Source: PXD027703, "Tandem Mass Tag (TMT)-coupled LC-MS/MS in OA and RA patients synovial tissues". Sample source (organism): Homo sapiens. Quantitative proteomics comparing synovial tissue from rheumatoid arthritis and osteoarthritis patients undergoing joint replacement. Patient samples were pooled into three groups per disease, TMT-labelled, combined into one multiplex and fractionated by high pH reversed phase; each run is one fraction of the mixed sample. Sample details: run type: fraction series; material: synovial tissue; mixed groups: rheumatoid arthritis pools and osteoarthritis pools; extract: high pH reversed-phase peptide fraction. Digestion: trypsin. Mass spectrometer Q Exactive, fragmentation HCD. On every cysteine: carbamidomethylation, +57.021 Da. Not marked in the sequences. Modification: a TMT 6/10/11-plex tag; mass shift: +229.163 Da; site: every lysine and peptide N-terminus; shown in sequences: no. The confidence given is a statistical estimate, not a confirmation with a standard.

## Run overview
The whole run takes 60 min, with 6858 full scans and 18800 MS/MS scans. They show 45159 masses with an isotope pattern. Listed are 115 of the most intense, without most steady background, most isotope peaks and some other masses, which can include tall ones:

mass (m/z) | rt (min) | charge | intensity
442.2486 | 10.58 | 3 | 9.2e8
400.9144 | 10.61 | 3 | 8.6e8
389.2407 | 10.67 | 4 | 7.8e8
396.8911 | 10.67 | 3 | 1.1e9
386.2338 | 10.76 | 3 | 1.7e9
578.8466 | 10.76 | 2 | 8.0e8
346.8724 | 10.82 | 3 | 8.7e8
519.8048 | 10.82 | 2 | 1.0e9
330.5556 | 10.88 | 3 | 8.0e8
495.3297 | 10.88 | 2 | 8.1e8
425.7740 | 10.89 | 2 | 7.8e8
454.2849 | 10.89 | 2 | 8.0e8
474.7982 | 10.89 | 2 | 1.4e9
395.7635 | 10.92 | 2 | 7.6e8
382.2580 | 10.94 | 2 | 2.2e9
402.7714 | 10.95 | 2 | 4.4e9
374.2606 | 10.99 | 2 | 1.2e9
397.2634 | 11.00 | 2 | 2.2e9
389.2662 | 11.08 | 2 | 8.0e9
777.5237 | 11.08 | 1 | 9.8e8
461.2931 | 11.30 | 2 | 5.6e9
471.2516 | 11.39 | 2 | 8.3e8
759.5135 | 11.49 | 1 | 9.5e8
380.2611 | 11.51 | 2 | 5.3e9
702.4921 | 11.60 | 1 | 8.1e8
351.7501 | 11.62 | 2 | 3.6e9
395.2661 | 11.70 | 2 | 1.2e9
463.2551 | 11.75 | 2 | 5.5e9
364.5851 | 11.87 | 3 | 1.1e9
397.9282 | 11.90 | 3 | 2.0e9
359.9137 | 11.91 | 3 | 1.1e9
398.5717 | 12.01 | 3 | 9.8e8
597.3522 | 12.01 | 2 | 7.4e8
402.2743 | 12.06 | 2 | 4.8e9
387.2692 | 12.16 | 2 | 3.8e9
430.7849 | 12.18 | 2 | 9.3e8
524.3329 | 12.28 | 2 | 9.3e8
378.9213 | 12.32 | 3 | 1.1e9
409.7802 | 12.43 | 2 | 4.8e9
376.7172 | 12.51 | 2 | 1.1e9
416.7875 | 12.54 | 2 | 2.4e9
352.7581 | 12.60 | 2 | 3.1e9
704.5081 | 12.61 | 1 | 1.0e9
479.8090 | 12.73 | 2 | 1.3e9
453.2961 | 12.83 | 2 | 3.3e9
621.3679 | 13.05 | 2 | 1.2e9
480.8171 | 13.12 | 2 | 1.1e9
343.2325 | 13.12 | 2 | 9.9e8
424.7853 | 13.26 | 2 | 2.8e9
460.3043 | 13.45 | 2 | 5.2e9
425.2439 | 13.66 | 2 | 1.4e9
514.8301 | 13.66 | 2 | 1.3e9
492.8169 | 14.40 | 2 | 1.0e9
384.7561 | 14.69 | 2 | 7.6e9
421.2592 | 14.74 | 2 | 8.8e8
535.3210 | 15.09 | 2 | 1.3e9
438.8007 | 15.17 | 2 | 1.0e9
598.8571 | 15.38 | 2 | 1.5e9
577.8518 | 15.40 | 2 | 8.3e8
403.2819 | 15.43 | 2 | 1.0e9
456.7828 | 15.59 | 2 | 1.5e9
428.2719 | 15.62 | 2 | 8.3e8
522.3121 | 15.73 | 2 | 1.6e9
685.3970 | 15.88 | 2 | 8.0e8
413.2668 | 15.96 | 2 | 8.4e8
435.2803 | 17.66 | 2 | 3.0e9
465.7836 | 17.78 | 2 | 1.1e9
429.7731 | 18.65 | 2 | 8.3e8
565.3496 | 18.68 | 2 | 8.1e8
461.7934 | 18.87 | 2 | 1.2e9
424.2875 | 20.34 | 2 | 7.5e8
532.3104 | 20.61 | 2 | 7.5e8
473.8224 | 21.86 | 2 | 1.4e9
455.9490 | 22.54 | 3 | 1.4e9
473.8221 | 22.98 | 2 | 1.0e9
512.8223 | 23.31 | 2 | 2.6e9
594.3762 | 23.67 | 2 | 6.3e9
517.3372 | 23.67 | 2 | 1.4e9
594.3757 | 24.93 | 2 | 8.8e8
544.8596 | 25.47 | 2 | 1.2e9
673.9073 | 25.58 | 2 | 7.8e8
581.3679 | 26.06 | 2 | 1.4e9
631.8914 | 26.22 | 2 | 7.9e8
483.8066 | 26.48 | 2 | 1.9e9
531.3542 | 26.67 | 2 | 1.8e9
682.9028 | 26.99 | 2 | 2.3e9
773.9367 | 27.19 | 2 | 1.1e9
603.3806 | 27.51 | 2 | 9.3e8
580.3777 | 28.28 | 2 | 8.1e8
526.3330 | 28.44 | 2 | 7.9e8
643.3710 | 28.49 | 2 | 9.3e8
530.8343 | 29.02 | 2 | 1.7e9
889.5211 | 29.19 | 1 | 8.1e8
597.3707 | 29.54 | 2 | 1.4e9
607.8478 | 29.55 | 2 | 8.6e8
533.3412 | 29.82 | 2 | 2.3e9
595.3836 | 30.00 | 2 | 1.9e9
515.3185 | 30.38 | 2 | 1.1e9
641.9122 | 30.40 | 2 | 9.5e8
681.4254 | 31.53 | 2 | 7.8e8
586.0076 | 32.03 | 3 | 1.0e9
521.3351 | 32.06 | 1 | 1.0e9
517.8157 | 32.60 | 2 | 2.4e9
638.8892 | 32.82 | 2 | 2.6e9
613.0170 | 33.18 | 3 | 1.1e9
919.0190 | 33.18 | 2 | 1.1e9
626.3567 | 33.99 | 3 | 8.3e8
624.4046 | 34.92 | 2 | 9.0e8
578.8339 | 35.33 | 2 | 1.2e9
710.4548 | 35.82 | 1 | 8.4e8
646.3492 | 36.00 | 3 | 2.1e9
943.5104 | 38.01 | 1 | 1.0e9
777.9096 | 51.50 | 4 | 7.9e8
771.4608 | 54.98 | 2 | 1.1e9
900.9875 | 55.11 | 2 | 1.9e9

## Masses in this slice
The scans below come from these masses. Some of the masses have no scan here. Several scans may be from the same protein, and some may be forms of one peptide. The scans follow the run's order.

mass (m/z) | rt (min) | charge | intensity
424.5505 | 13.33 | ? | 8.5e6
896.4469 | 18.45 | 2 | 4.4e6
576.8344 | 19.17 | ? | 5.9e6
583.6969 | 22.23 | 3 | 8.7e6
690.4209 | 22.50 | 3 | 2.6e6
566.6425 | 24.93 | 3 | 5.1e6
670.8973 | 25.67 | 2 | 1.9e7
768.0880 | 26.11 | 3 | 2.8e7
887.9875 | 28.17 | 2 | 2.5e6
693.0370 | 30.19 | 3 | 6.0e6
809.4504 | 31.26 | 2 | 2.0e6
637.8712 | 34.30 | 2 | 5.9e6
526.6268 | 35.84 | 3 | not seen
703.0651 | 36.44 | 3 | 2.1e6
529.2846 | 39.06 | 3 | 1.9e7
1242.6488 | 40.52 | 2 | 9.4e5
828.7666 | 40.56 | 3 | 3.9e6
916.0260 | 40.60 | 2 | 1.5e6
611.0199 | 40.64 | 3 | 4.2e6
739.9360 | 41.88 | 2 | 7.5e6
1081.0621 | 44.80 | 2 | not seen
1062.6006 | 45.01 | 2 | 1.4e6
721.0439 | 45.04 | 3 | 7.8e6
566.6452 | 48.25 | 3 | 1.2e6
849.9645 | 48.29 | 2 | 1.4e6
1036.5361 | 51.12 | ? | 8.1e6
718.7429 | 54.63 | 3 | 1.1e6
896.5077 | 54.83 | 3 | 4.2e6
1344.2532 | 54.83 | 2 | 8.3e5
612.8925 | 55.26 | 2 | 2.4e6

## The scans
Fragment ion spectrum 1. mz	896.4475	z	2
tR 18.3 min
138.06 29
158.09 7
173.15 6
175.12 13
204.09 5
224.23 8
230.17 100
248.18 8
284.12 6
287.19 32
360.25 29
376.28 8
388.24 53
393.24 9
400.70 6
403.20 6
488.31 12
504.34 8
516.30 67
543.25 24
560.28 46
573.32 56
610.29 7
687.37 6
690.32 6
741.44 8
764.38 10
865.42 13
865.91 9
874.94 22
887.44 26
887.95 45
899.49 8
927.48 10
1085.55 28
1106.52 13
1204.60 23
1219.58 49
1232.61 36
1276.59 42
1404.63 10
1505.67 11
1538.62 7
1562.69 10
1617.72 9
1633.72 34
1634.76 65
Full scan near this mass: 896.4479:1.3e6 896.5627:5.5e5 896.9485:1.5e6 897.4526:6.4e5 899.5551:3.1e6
Ranked matches: {"GTQGP(ox)P(ox)GATGFP(ox)GSAGR": "likely"}
From: Collagen alpha-2(V) chain (COL5A2, P05997), if the peptide is right
What each peak is: 158.09 is y1-17 | 175.12 is y1 | 230.17 is cleaved tag | 284.12 is int. GP(ox)P(ox) | 287.19 is b1 | 360.25 is a2 | 388.24 is b2 | 488.31 is a3 | 516.30 is b3 | 543.25 is y6-17 | 560.28 is y6 | 573.32 is b4 | 610.29 is y13(2+) | 690.32 is y7-17 | 764.38 is y8 | 865.42 is y9 | 887.44 is p-18(2+) | 887.95 is p-17(2+) | 927.48 is b8 | 1085.55 is b10 | 1106.52 is y12 | 1219.58 is y13 | 1232.61 is b11 | 1276.59 is y14 | 1404.63 is y15

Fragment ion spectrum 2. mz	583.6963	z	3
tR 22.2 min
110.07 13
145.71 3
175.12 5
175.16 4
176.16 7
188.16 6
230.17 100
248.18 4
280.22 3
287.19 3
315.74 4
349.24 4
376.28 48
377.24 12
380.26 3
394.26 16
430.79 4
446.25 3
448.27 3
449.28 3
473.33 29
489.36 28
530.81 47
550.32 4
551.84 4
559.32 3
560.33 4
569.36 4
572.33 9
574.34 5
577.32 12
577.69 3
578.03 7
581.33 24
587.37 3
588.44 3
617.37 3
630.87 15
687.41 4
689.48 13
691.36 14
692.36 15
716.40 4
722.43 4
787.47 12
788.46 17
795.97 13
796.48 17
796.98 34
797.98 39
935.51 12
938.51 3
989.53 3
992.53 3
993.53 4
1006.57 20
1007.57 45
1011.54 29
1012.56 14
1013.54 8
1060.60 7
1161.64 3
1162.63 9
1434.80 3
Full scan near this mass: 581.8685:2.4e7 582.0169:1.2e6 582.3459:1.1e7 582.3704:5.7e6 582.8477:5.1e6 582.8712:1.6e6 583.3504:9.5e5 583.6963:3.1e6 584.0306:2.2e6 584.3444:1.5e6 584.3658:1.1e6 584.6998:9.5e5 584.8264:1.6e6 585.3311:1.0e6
Ranked matches: {"KAETGDTVLK": "near certain"}
From: Vascular cell adhesion protein 1 (VCAM1, P19320)
What each peak is: 230.17 is cleaved tag | 376.28 is y1 | 394.26 is b3(2+) | 489.36 is y2 | 530.81 is b6(2+) | 572.33 is b7-18(2+) | 577.69 is p-18(3+) | 578.03 is p-17(3+) | 581.33 is b7(2+) | 588.44 is y3 | 630.87 is b8(2+) | 687.41 is b9(2+) | 689.48 is y4 | 787.47 is y5-17 | 1060.60 is b6 | 1161.64 is b7 | 1162.63 is y9

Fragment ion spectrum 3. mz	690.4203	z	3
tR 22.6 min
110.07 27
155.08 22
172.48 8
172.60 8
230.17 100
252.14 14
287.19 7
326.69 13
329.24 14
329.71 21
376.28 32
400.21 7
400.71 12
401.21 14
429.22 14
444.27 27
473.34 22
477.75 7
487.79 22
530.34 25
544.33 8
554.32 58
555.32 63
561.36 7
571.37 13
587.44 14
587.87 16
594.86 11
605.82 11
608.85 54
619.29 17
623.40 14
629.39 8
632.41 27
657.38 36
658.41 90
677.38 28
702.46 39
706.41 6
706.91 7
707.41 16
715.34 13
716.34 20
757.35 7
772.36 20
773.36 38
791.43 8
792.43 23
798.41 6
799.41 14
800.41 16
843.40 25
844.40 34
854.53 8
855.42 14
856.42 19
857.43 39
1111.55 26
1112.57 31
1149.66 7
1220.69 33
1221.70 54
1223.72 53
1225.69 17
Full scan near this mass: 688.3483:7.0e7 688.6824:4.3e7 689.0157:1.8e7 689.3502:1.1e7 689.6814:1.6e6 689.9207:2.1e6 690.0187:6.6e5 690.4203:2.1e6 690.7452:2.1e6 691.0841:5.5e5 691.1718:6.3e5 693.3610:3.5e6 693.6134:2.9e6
Ranked matches: no reliable match

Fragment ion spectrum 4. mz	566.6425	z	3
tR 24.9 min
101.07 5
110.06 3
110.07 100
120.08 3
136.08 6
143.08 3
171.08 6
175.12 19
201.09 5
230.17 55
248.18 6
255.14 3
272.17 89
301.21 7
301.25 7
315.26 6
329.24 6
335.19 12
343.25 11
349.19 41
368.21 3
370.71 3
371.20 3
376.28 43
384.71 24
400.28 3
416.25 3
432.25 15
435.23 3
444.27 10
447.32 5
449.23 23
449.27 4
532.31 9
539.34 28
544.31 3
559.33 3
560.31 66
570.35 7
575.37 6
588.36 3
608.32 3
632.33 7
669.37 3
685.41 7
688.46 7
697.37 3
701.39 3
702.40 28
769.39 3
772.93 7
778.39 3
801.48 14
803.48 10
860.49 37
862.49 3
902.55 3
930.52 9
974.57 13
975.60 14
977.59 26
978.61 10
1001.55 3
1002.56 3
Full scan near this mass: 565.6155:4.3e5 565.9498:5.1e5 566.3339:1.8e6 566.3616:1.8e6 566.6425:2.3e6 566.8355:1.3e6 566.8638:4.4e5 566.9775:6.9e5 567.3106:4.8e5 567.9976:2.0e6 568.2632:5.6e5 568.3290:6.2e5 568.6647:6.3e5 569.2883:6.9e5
Ranked matches: {"AMQHAEVYYK": "near certain"}
From: Protein PBDC1 (PBDC1, Q9BVG4)
What each peak is: 101.07 is imm Q | 110.07 is imm H | 136.08 is imm Y | 201.09 is int. AE | 230.17 is cleaved tag | 301.21 is b1 | 349.19 is b4(2+) | 376.28 is y1 | 384.71 is b5(2+) | 432.25 is b2 | 449.23 is b6(2+) | 532.31 is a3 | 539.34 is y2 | 560.31 is b3 | 669.37 is a4 | 697.37 is b4 | 702.40 is y3 | 801.48 is y4 | 930.52 is y5 | 1001.55 is y6 | 1002.56 is y6 isotope

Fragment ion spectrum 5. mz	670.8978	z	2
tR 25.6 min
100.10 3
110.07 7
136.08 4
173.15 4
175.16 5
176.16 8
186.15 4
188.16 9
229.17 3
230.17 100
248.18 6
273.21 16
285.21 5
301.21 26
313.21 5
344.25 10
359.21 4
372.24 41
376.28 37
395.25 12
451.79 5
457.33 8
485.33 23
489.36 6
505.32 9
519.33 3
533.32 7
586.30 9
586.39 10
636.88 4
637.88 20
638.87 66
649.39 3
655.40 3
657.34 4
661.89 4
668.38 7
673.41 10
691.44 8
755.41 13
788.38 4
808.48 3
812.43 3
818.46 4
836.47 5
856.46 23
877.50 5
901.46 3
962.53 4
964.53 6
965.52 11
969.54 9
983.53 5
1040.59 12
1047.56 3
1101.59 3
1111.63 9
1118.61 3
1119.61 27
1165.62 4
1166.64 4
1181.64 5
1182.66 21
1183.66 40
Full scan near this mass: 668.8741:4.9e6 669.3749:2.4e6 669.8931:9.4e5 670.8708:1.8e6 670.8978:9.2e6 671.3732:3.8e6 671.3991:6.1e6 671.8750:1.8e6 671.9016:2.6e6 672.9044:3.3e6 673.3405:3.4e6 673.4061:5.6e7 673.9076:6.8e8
Ranked matches: {"AAITSYEK": "near certain"}
From: High affinity immunoglobulin epsilon receptor subunit gamma (FCER1G, P30273)
What each peak is: 136.08 is imm Y | 230.17 is cleaved tag | 273.21 is a1 | 301.21 is b1 | 344.25 is a2 | 372.24 is b2 | 376.28 is y1 | 457.33 is a3 | 485.33 is b3 | 505.32 is y2 | 655.40 is b5-18 | 661.89 is p-18(2+) | 668.38 is y3 | 673.41 is b5 | 755.41 is y4 | 808.48 is a6 | 818.46 is b6-18 | 836.47 is b6 | 856.46 is y5 | 965.52 is b7 | 969.54 is y6 | 1040.59 is y7

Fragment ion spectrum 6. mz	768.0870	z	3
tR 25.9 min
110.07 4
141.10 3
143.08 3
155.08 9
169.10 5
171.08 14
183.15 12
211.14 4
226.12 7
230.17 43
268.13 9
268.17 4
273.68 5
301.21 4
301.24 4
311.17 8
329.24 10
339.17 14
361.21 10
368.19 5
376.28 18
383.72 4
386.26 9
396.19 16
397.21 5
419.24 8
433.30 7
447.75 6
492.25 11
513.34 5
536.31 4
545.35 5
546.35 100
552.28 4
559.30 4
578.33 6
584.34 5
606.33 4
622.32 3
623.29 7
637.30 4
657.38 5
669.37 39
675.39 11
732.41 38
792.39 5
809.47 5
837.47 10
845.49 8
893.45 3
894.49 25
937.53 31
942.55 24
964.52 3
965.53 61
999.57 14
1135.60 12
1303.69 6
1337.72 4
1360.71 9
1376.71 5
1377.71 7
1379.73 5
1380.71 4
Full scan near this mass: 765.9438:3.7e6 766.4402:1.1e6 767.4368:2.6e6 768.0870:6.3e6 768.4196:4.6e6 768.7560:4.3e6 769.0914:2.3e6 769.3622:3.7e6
Ranked matches: {"VGP(ox)P(ox)GPAGAP(ox)GPAGPLGEP(ox)GK": "likely", "VGPP(ox)GP(ox)AGAP(ox)GPAGPLGEP(ox)GK": "long shot"}
Positional isomers that this scan does not fully resolve.
From: Collagen alpha-2(V) chain (COL5A2, P05997), if the peptide is right
What each peak is, taking the likeliest candidate: 141.10 is int. PA-28 | 143.08 is int. GP(ox)-28 | 155.08 is int. GP | 169.10 is int. PA | 171.08 is int. GP(ox) | 183.15 is int. PL-28 | 211.14 is int. PL | 226.12 is int. GPA | 230.17 is cleaved tag | 268.13 is int. P(ox)GP | 268.17 is int. GPL | 273.68 is y3(2+) | 301.24 is a1 | 329.24 is b1 | 339.17 is int. P(ox)GPA | 376.28 is y1 | 386.26 is b2 | 396.19 is int. P(ox)GPAG | 397.21 is int. PLGE | 433.30 is y2 | 546.35 is y3 | 584.34 is y10(2+) | 657.38 is y4-18 | 669.37 is b5 | 675.39 is y4 | 732.41 is y5 | 809.47 is a7 | 837.47 is b7 | 845.49 is y6 | 894.49 is b8 | 937.53 is a9 | 942.55 is y7 | 965.53 is b9 | 999.57 is y8 | 1135.60 is b11 | 1303.69 is b13 | 1337.72 is y12 | 1360.71 is b14

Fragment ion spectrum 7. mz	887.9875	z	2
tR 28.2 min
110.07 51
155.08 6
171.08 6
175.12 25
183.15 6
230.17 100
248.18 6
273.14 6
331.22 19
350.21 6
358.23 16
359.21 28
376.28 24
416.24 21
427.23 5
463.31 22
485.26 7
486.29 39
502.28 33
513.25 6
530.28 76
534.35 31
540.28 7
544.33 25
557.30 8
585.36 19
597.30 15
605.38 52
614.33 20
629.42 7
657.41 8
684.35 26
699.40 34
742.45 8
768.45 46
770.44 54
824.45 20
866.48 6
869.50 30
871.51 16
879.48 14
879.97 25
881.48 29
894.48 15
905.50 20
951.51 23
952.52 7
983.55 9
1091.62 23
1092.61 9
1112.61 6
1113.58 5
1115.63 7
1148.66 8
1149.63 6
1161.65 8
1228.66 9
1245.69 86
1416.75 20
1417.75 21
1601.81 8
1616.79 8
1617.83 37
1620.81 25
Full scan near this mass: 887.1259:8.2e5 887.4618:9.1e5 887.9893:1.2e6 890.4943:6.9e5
Ranked matches: {"EGNPGPLGPIGP(ox)P(ox)GVR": "likely"}
From: Collagen alpha-2(V) chain (COL5A2, P05997), if the peptide is right
What each peak is: 175.12 is y1 | 230.17 is cleaved tag | 331.22 is a1 | 359.21 is b1 | 416.24 is b2 | 427.23 is y4-17 | 502.28 is a3 | 513.25 is b3-17 | 530.28 is b3 | 540.28 is y5-17 | 557.30 is y5 | 597.30 is y6-17 | 614.33 is y6 | 684.35 is b5 | 824.45 is y8 | 879.48 is p-17(2+) | 881.48 is y9 | 894.48 is b7 | 951.51 is b8 | 1091.62 is y11 | 1148.66 is y12 | 1161.65 is b10 | 1228.66 is y13-17 | 1245.69 is y13 | 1416.75 is y15 | 1417.75 is y15 isotope

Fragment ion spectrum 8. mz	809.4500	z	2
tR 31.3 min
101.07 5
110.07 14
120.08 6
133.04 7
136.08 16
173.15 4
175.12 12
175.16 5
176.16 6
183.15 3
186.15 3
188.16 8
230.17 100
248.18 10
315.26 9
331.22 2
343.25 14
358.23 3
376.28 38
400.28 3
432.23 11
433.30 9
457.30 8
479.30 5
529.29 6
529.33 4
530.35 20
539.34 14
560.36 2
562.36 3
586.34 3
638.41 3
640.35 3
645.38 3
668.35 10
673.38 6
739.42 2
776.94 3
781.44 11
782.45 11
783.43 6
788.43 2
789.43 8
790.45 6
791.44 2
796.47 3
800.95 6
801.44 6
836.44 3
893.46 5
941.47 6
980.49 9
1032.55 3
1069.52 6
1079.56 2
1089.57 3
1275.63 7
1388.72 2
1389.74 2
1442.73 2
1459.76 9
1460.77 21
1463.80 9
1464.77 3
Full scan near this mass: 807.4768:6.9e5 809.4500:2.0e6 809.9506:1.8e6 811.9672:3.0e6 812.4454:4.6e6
Ranked matches: {"LGEGSYGSVYK": "near certain"}
From: Serine/threonine-protein kinase 4 (STK4, Q13043)
What each peak is: 136.08 is imm Y | 230.17 is cleaved tag | 315.26 is a1 | 343.25 is b1 | 376.28 is y1 | 400.28 is b2 | 529.33 is b3 | 539.34 is y2 | 586.34 is b4 | 638.41 is y3 | 645.38 is a5 | 673.38 is b5 | 782.45 is y5 | 800.95 is p-17(2+) | 836.44 is b6 | 893.46 is b7 | 980.49 is b8 | 1032.55 is y7 | 1079.56 is b9 | 1089.57 is y8 | 1275.63 is y10

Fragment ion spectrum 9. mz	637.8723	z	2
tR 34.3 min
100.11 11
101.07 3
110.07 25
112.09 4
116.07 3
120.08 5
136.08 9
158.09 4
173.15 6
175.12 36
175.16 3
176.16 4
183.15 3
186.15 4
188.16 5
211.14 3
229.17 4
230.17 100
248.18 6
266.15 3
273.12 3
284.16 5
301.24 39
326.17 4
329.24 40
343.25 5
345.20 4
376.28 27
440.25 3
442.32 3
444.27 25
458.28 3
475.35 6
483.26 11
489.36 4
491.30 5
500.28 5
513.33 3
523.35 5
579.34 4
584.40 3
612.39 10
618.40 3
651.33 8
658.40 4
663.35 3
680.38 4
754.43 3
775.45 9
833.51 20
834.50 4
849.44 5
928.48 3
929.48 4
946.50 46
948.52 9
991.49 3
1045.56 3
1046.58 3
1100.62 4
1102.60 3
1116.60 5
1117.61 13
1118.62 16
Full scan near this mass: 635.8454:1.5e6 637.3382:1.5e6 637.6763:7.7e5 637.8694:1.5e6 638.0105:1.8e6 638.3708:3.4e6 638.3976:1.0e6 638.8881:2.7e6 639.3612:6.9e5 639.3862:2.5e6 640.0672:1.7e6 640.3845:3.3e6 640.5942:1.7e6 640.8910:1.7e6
Ranked matches: {"VPSVYPLDR": "near certain"}
From: Vascular cell adhesion protein 1 (VCAM1, P19320)
What each peak is: 112.09 is imm R-17 | 136.08 is imm Y | 158.09 is y1-17 | 175.12 is y1 | 230.17 is cleaved tag | 266.15 is int. PSV-18 | 273.12 is y2-17 | 284.16 is int. PSV | 301.24 is a1 | 326.17 is int. PLD | 329.24 is b1 | 483.26 is y4-17 | 500.28 is y4 | 513.33 is b3 | 584.40 is a4 | 612.39 is b4 | 663.35 is y5 | 775.45 is b5 | 849.44 is y7 | 929.48 is y8-17 | 946.50 is y8 | 1100.62 is b8

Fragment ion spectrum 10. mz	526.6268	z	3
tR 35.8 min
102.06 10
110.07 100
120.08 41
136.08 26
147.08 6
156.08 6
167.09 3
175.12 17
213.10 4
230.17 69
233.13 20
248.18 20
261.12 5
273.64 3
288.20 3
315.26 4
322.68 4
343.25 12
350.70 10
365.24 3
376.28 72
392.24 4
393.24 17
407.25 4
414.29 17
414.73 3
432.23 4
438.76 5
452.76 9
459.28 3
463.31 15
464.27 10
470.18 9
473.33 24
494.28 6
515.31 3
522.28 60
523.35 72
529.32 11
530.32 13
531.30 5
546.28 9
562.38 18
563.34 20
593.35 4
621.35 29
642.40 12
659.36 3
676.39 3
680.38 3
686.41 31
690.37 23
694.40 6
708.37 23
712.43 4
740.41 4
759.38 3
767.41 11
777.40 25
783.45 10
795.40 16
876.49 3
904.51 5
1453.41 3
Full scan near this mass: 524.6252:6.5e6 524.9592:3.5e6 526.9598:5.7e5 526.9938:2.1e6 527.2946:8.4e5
Ranked matches: {"YEVSSPYFK": "near certain"}
From: Cadherin-13 (CDH13, P55290)
What each peak is: 102.06 is imm E | 120.08 is imm F | 136.08 is imm Y | 230.17 is cleaved tag | 233.13 is int. PY-28 | 261.12 is int. PY | 365.24 is a1 | 376.28 is y1 | 392.24 is y4(2+) | 393.24 is b1 | 494.28 is a2 | 522.28 is b2 | 523.35 is y2 | 593.35 is a3 | 621.35 is b3 | 680.38 is a4 | 686.41 is y3 | 690.37 is b4-18 | 708.37 is b4 | 767.41 is a5 | 777.40 is b5-18 | 783.45 is y4 | 795.40 is b5

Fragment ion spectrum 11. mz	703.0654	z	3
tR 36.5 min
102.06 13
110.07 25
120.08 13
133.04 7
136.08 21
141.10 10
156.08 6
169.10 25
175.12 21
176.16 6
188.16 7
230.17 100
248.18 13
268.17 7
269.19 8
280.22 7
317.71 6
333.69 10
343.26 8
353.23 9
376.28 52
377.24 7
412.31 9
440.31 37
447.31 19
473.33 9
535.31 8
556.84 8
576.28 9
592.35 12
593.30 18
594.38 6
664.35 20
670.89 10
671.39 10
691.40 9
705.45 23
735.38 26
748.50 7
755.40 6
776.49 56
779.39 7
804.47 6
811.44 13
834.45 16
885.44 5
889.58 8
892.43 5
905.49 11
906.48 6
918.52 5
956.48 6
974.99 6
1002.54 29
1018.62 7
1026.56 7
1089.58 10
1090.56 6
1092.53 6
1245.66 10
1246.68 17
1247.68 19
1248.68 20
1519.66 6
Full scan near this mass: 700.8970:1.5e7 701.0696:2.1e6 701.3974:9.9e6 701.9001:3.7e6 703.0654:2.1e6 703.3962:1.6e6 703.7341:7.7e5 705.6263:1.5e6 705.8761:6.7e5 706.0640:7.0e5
Ranked matches: {"PLPPAAIESPAVAAPAYSR": "near certain"}
From: Heat shock protein beta-1 (HSPB1, P04792)
What each peak is: 102.06 is imm E | 136.08 is imm Y | 175.12 is y1 | 230.17 is cleaved tag | 268.17 is int. PAV | 412.31 is a2 | 440.31 is b2 | 576.28 is y5-17 | 593.30 is y5 | 664.35 is y6 | 705.45 is b5 | 735.38 is y7 | 748.50 is a6 | 776.49 is b6 | 834.45 is y8 | 889.58 is b7 | 905.49 is y9 | 1002.54 is y10 | 1018.62 is b8 | 1089.58 is y11

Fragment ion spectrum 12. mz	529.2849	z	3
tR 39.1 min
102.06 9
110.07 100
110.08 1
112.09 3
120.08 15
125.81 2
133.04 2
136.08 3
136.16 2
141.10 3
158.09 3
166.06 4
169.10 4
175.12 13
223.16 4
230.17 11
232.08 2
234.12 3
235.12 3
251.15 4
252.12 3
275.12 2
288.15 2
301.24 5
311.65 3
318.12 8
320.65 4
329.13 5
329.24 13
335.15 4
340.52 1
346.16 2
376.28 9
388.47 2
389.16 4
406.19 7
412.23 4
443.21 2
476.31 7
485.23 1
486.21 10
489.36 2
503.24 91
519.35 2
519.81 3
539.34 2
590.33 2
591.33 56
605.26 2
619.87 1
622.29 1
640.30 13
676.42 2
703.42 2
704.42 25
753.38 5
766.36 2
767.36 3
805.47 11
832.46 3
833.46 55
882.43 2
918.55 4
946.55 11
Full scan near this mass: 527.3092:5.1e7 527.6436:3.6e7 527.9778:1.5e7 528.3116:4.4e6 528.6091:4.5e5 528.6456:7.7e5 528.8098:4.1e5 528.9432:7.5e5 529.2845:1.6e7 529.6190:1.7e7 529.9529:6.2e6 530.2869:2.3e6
Ranked matches: {"VFDLELHPACR": "near certain"}
From: Procollagen C-endopeptidase enhancer 1 (PCOLCE, Q15113)
What each peak is: 102.06 is imm E | 110.07 is imm H | 112.09 is imm R-17 | 120.08 is imm F | 133.04 is imm C(cam) | 141.10 is int. PA-28 | 158.09 is y1-17 | 169.10 is int. PA | 175.12 is y1 | 223.16 is int. LH-28 | 230.17 is cleaved tag | 232.08 is int. AC | 235.12 is int. HP | 251.15 is int. LH | 252.12 is y4(2+) | 301.24 is a1 | 318.12 is y2-17 | 320.65 is y5(2+) | 329.13 is int. PAC | 329.24 is b1 | 335.15 is y2 | 389.16 is y3-17 | 406.19 is y3 | 476.31 is b2 | 485.23 is y4-18 | 486.21 is y4-17 | 503.24 is y4 | 591.33 is b3 | 640.30 is y5 | 676.42 is a4 | 704.42 is b4 | 753.38 is y6 | 805.47 is a5 | 833.46 is b5 | 882.43 is y7 | 918.55 is a6 | 946.55 is b6

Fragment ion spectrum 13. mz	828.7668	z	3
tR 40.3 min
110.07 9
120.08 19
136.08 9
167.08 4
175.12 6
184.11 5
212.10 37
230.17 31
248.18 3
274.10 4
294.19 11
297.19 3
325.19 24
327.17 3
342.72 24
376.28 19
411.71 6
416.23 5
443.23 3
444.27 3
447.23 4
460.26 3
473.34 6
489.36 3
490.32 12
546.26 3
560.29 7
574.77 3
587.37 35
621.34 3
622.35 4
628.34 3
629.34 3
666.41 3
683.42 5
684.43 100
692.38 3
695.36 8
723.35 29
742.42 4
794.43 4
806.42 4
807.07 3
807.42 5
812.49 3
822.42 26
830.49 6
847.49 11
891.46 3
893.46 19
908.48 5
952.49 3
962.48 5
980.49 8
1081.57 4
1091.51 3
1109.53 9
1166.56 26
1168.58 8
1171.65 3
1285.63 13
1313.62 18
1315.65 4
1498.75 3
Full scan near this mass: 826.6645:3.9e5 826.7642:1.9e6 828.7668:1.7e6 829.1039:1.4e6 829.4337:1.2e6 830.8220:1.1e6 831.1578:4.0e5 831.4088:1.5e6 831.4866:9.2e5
Ranked matches: {"GESGYVASEGFPNLYPPNK": "near certain"}
From: Procollagen C-endopeptidase enhancer 1 (PCOLCE, Q15113)
What each peak is: 120.08 is imm F | 136.08 is imm Y | 184.11 is int. PN-28 | 212.10 is int. PN | 230.17 is cleaved tag | 274.10 is int. ESG | 294.19 is y3(2+) | 325.19 is int. PNL | 342.72 is y4(2+) | 376.28 is y1 | 416.23 is b2 | 490.32 is y2 | 560.29 is b4 | 587.37 is y3 | 684.43 is y4 | 695.36 is a5 | 723.35 is b5 | 794.43 is a6 | 822.42 is b6 | 847.49 is y5 | 893.46 is b7 | 962.48 is b8-18 | 980.49 is b8 | 1109.53 is b9 | 1166.56 is b10 | 1285.63 is a11 | 1313.62 is b11

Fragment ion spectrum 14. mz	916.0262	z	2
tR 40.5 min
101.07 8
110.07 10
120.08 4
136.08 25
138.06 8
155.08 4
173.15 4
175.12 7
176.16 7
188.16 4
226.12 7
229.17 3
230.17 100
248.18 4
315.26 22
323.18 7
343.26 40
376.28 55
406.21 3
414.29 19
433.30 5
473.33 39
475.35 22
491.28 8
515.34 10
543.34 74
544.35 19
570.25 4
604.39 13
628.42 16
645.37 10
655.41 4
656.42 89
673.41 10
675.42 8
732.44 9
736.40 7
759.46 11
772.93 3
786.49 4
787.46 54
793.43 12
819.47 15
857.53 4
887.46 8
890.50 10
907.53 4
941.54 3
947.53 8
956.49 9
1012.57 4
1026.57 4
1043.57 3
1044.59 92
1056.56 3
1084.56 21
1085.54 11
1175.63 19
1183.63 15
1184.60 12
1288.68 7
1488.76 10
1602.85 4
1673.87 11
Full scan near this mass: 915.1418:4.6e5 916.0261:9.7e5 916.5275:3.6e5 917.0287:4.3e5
Ranked matches: {"IAELMPGASGAEVK": "near certain"}
From: 26S proteasome regulatory subunit 8 (PSMC5, P62195)
What each peak is: 155.08 is int. PG | 226.12 is int. PGA | 230.17 is cleaved tag | 315.26 is a1 | 343.26 is b1 | 376.28 is y1 | 414.29 is b2 | 475.35 is y2 | 515.34 is a3 | 543.34 is b3 | 604.39 is y3 | 628.42 is a4 | 656.42 is b4 | 675.42 is y4 | 732.44 is y5 | 759.46 is a5 | 787.46 is b5 | 819.47 is y6 | 907.53 is p-17(2+) | 941.54 is b7 | 947.53 is y8 | 1012.57 is b8 | 1026.57 is y9-18 | 1044.59 is y9 | 1175.63 is y10

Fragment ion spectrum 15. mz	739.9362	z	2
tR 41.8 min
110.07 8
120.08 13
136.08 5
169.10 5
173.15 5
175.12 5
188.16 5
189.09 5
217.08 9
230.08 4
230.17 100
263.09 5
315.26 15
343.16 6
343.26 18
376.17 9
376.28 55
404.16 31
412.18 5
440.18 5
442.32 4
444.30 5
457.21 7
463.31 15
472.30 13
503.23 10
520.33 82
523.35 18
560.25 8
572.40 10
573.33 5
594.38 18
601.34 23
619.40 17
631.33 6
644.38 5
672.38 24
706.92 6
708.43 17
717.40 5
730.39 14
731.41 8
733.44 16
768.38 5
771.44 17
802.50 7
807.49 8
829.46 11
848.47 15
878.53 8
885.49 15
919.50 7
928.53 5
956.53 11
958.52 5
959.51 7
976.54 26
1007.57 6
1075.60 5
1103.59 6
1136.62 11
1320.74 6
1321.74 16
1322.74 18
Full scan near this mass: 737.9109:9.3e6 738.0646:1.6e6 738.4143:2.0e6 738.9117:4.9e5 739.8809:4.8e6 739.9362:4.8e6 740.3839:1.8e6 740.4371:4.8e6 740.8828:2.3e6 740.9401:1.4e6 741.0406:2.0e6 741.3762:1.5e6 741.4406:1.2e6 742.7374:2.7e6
Ranked matches: {"IEEAVNAFK": "near certain"}
From: Aspartyl/asparaginyl beta-hydroxylase (ASPH, Q12797)
What each peak is: 120.08 is imm F | 230.17 is cleaved tag | 315.26 is a1 | 343.26 is b1 | 376.28 is y1 | 444.30 is a2 | 472.30 is b2 | 523.35 is y2 | 594.38 is y3 | 601.34 is b3 | 644.38 is a4 | 672.38 is b4 | 708.43 is y4 | 771.44 is b5 | 807.49 is y5 | 878.53 is y6 | 885.49 is b6 | 928.53 is a7 | 956.53 is b7 | 1007.57 is y7 | 1075.60 is a8 | 1103.59 is b8 | 1136.62 is y8

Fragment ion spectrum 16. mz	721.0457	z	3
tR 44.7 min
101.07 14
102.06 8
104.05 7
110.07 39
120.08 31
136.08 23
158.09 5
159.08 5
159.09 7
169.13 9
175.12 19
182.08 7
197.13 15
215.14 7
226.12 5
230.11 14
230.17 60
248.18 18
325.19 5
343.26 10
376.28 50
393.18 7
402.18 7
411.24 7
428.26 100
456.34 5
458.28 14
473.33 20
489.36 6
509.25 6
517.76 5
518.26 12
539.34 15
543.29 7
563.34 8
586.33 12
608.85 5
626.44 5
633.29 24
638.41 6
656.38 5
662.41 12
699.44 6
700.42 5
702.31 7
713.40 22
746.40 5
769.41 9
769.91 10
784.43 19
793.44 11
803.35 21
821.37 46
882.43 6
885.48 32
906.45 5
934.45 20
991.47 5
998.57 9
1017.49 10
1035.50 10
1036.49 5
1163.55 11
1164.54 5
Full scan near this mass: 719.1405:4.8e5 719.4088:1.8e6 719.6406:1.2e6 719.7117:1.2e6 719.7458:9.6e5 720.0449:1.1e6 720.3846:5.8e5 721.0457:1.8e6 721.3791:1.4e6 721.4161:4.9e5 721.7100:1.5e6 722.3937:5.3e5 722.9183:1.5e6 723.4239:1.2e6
Ranked matches: {"ACGDSTLTQITAGLDPVGR": "near certain"}
From: Guanine nucleotide-binding protein G(I)/G(S)/G(T) subunit beta-2 (GNB2, P62879)
What each peak is: 101.07 is imm Q | 158.09 is y1-17 | 169.13 is int. PV-28 | 175.12 is y1 | 197.13 is int. PV | 215.14 is int. TL | 230.11 is int. TQ | 230.17 is cleaved tag | 411.24 is y4-17 | 428.26 is y4 | 518.26 is b3 | 543.29 is y5 | 633.29 is b4 | 656.38 is y6 | 702.31 is b5-18 | 713.40 is y7 | 784.43 is y8 | 803.35 is b6-18 | 821.37 is b6 | 885.48 is y9 | 906.45 is a7 | 934.45 is b7 | 998.57 is y10 | 1017.49 is b8-18 | 1035.50 is b8 | 1163.55 is b9

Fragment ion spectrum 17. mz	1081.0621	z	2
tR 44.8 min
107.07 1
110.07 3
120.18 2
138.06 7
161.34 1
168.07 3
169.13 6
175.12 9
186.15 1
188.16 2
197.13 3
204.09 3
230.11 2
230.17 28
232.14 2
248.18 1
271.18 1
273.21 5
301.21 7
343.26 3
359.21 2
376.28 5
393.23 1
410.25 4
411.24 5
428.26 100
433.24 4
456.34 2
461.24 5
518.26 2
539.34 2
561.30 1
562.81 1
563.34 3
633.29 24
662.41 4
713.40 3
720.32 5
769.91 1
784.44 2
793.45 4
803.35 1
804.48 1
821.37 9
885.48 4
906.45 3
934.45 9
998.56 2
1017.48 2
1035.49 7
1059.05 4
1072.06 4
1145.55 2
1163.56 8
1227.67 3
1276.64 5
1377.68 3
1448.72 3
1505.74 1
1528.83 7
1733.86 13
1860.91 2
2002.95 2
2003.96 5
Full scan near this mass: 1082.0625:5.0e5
Same neutral mass as scan 16, in a different charge state and at about the same time. Recurring here: that scan's b8, b9, y1, y4, y7, y8, y9 and y10.
Ranked matches: {"ACGDSTLTQITAGLDPVGR": "near certain"}
From: Guanine nucleotide-binding protein G(I)/G(S)/G(T) subunit beta-2 (GNB2, P62879)
What each peak is: 169.13 is int. PV-28 | 175.12 is y1 | 197.13 is int. PV | 230.11 is int. TQ | 230.17 is cleaved tag | 232.14 is y2 | 273.21 is a1 | 301.21 is b1 | 410.25 is y4-18 | 411.24 is y4-17 | 428.26 is y4 | 433.24 is a2 | 461.24 is b2 | 518.26 is b3 | 633.29 is b4 | 713.40 is y7 | 720.32 is b5 | 784.44 is y8 | 803.35 is b6-18 | 821.37 is b6 | 885.48 is y9 | 906.45 is a7 | 934.45 is b7 | 998.56 is y10 | 1017.48 is b8-18 | 1035.49 is b8 | 1072.06 is p-18(2+) | 1145.55 is b9-18 | 1163.56 is b9 | 1227.67 is y12 | 1276.64 is b10 | 1377.68 is b11 | 1448.72 is b12 | 1505.74 is b13 | 1528.83 is y15 | 1733.86 is b15 | 1860.91 is y18

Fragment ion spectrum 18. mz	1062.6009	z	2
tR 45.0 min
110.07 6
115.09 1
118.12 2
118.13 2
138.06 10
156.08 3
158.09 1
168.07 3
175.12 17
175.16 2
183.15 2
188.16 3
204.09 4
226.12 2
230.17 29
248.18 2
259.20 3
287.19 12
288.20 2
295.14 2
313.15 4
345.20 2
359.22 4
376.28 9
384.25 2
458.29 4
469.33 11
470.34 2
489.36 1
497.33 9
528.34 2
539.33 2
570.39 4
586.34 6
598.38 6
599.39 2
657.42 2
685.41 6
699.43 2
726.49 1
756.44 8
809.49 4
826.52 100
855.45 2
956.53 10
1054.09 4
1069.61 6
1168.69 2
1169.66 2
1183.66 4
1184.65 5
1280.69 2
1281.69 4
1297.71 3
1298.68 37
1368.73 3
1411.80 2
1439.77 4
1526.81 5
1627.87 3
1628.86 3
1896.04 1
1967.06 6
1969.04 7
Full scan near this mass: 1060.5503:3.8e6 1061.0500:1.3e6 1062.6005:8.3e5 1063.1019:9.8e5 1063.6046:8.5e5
Ranked matches: {"GPITSAAELNDPQSILLR": "near certain"}
From: Endoglin (ENG, P17813)
What each peak is: 158.09 is y1-17 | 175.12 is y1 | 226.12 is int. PQ | 230.17 is cleaved tag | 259.20 is a1 | 287.19 is b1 | 288.20 is y2 | 295.14 is int. PQS-18 | 313.15 is int. PQS | 384.25 is y3-17 | 469.33 is a3 | 497.33 is b3 | 598.38 is b4 | 657.42 is a5 | 685.41 is b5 | 756.44 is b6 | 809.49 is b7-18 | 826.52 is y7 | 956.53 is b8 | 1054.09 is p-17(2+) | 1069.61 is b9 | 1168.69 is y10 | 1183.66 is b10 | 1280.69 is b11-18 | 1297.71 is y11 | 1298.68 is b11 | 1368.73 is y12 | 1439.77 is y13 | 1526.81 is y14 | 1627.87 is y15

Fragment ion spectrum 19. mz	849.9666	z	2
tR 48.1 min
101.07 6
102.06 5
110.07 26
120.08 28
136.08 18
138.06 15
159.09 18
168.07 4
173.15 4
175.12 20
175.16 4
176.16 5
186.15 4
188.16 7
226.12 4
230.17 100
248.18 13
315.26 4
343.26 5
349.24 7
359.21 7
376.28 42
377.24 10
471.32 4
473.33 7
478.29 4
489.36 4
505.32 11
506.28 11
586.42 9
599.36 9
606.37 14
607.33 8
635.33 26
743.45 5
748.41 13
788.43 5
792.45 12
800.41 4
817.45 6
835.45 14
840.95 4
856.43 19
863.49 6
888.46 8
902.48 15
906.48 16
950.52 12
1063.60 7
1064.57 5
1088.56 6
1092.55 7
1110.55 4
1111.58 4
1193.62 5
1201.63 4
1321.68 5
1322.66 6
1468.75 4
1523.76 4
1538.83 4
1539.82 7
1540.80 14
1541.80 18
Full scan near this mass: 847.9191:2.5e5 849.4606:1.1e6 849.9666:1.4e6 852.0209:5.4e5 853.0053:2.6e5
Ranked matches: {"FEELSAWTEK at M+1": "near certain"}
From: Optineurin (OPTN, Q96CV9)
What each peak is: 102.06 is imm E | 120.08 is imm F | 159.09 is imm W | 230.17 is cleaved tag | 349.24 is a1 | 376.28 is y1 | 377.24 is b1 | 478.29 is a2 | 505.32 is y2 | 506.28 is b2 | 606.37 is y3 | 607.33 is a3 | 635.33 is b3 | 748.41 is b4 | 792.45 is y4 | 835.45 is b5 | 840.95 is p-17(2+) | 863.49 is y5 | 888.46 is b6-18 | 906.48 is b6 | 950.52 is y6 | 1063.60 is y7 | 1064.57 is a7 | 1092.55 is b7 | 1193.62 is b8 | 1321.68 is y9 | 1322.66 is b9

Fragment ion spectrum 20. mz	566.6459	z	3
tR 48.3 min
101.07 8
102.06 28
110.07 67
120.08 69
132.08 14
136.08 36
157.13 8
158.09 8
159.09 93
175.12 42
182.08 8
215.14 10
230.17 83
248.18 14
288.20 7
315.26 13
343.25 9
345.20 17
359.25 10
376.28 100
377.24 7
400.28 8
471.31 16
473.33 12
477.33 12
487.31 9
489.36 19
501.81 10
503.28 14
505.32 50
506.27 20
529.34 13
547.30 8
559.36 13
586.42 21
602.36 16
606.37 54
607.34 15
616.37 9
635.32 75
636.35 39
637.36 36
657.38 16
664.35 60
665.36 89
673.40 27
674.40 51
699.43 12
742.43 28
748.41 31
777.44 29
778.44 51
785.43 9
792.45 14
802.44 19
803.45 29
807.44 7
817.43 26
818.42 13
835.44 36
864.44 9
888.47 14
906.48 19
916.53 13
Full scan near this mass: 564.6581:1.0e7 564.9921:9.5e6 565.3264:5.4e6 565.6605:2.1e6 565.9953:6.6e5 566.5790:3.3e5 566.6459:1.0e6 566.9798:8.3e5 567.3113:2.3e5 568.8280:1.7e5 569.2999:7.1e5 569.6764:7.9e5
Ranked matches: {"FEELSAWTEK": "near certain"}
From: Optineurin (OPTN, Q96CV9)
What each peak is: 102.06 is imm E | 120.08 is imm F | 159.09 is imm W | 230.17 is cleaved tag | 359.25 is y1-17 | 376.28 is y1 | 377.24 is b1 | 487.31 is y2-18 | 505.32 is y2 | 606.37 is y3 | 635.32 is b3 | 748.41 is b4 | 792.45 is y4 | 817.43 is b5-18 | 835.44 is b5 | 888.47 is b6-18 | 906.48 is b6

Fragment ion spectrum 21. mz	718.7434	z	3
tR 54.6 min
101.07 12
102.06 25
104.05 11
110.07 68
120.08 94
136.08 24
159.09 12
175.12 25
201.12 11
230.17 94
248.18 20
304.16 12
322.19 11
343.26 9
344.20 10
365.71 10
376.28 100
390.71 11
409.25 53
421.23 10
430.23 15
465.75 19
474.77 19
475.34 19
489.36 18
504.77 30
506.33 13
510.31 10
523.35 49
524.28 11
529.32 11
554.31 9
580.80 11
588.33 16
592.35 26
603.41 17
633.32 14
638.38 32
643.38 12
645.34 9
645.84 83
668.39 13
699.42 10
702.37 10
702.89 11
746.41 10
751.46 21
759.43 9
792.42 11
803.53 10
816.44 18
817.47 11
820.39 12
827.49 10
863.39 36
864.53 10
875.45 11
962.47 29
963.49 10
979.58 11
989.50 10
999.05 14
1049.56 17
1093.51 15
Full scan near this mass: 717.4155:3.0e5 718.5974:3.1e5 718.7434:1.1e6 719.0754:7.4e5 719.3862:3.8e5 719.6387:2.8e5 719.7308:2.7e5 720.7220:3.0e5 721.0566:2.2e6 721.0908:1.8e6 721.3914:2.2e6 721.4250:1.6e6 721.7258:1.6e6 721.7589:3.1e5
Ranked matches: {"DKDMVQDLLDFK": "near certain"}
From: Cullin-4A (CUL4A, Q13619)
What each peak is: 101.07 is imm Q | 104.05 is imm M | 120.08 is imm F | 230.17 is cleaved tag | 376.28 is y1 | 409.25 is b3(2+) | 474.77 is b4(2+) | 523.35 is y2 | 588.33 is b6(2+) | 638.38 is y3 | 645.84 is b7(2+) | 751.46 is y4 | 816.44 is b10(2+) | 979.58 is y6

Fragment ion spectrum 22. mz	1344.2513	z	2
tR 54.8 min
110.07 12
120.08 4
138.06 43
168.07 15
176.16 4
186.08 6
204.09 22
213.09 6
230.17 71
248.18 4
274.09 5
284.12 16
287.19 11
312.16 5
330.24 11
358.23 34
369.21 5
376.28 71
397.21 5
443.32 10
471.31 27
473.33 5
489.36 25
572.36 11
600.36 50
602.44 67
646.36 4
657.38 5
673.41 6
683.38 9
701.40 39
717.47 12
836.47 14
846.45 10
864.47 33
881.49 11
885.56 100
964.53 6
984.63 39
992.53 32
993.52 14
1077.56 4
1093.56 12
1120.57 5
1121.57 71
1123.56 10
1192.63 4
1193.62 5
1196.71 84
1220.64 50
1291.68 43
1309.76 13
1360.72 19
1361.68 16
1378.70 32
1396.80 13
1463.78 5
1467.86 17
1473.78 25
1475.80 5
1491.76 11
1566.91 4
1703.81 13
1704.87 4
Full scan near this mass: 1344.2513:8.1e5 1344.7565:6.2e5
Ranked matches: {"GAIETYQEVASLPDVPADLLK": "near certain"}
From: Aspartyl/asparaginyl beta-hydroxylase (ASPH, Q12797)
What each peak is: 213.09 is int. PD | 230.17 is cleaved tag | 284.12 is int. PAD | 287.19 is b1 | 312.16 is int. PDV | 330.24 is a2 | 358.23 is b2 | 369.21 is int. ASLP | 376.28 is y1 | 397.21 is int. PADL | 443.32 is a3 | 471.31 is b3 | 489.36 is y2 | 572.36 is a4 | 600.36 is b4 | 602.44 is y3 | 673.41 is a5 | 701.40 is b5 | 717.47 is y4 | 836.47 is a6 | 846.45 is b6-18 | 864.47 is b6 | 885.56 is y6 | 964.53 is a7 | 984.63 is y7 | 992.53 is b7 | 1121.57 is b8 | 1192.63 is y20-17(2+) | 1196.71 is y9 | 1220.64 is b9 | 1291.68 is b10 | 1361.68 is b11-17 | 1378.70 is b11 | 1467.86 is y12 | 1473.78 is b12-18

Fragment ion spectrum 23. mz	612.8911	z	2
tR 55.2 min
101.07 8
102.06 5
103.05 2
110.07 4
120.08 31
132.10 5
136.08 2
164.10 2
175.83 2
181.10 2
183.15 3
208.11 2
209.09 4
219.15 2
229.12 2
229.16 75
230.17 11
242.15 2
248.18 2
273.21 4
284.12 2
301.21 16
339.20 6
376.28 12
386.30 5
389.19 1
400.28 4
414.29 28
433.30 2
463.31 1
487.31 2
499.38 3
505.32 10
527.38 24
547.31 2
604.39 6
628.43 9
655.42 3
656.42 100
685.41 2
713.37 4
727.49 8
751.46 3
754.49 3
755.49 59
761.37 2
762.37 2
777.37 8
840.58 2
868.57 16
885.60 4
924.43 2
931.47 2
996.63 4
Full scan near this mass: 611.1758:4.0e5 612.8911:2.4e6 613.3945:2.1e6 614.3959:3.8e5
Ranked matches: {"ALIEVLQPL": "near certain"}
From: Tryptophan--tRNA ligase, cytoplasmic (WARS1, P23381)
What each peak is: 101.07 is imm Q | 102.06 is imm E | 132.10 is y1 | 229.12 is int. EV | 229.16 is y2 | 242.15 is int. LQ | 273.21 is a1 | 301.21 is b1 | 339.20 is y3-18 | 386.30 is a2 | 414.29 is b2 | 499.38 is a3 | 527.38 is b3 | 628.43 is a4 | 656.42 is b4 | 727.49 is a5 | 755.49 is b5 | 840.58 is a6 | 868.57 is b6 | 996.63 is b7

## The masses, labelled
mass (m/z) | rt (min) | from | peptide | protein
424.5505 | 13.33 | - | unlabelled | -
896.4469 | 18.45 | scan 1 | GTQGP(ox)P(ox)GATGFP(ox)GSAGR (uncertain) | COL5A2, if the peptide is right
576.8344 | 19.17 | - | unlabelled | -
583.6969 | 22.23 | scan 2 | KAETGDTVLK | VCAM1
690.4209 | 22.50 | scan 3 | unlabelled | -
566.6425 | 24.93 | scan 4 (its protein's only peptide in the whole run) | AMQHAEVYYK | PBDC1 (rests on one peptide)
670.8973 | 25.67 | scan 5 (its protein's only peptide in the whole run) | AAITSYEK | FCER1G (rests on one peptide)
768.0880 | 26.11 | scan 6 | VGP(ox)P(ox)GPAGAP(ox)GPAGPLGEP(ox)GK (uncertain) | COL5A2, if the peptide is right
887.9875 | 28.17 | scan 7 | EGNPGPLGPIGP(ox)P(ox)GVR (uncertain) | COL5A2, if the peptide is right
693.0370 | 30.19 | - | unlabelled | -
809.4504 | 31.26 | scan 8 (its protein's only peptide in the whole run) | LGEGSYGSVYK | STK4 (rests on one peptide)
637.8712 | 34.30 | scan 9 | VPSVYPLDR | VCAM1
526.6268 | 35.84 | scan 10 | YEVSSPYFK | CDH13
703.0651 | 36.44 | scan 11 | PLPPAAIESPAVAAPAYSR | HSPB1
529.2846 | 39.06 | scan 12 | VFDLELHPACR | PCOLCE
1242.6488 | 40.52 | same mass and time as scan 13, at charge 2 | GESGYVASEGFPNLYPPNK | PCOLCE
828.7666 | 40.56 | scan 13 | GESGYVASEGFPNLYPPNK | PCOLCE
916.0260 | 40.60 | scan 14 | IAELMPGASGAEVK | PSMC5
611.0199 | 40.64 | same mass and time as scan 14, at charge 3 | IAELMPGASGAEVK | PSMC5
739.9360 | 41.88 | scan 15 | IEEAVNAFK | ASPH
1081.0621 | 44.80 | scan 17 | ACGDSTLTQITAGLDPVGR | GNB2
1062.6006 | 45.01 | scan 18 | GPITSAAELNDPQSILLR | ENG
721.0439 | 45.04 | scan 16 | ACGDSTLTQITAGLDPVGR | GNB2
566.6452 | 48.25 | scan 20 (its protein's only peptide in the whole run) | FEELSAWTEK | OPTN (rests on one peptide)
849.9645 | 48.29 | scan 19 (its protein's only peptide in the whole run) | FEELSAWTEK at M+1 | OPTN (rests on one peptide)
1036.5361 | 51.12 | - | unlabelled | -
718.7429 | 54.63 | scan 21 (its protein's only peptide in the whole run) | DKDMVQDLLDFK | CUL4A (rests on one peptide)
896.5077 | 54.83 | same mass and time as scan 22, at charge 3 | GAIETYQEVASLPDVPADLLK | ASPH
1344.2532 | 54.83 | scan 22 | GAIETYQEVASLPDVPADLLK | ASPH
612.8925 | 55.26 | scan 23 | ALIEVLQPL | WARS1

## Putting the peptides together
- Scans 2 and 9: 2 peptides of Vascular cell adhesion protein 1 (VCAM1, P19320). These scans cover residues 427-435 and 638-647 of its 739 residues.
- Scans 12 and 13: 2 peptides of Procollagen C-endopeptidase enhancer 1 (PCOLCE, Q15113). These scans cover residues 43-61 and 81-91 of its 449 residues.
- Scans 15 and 22: 2 peptides of Aspartyl/asparaginyl beta-hydroxylase (ASPH, Q12797). These scans cover residues 357-365 and 400-420 of its 758 residues.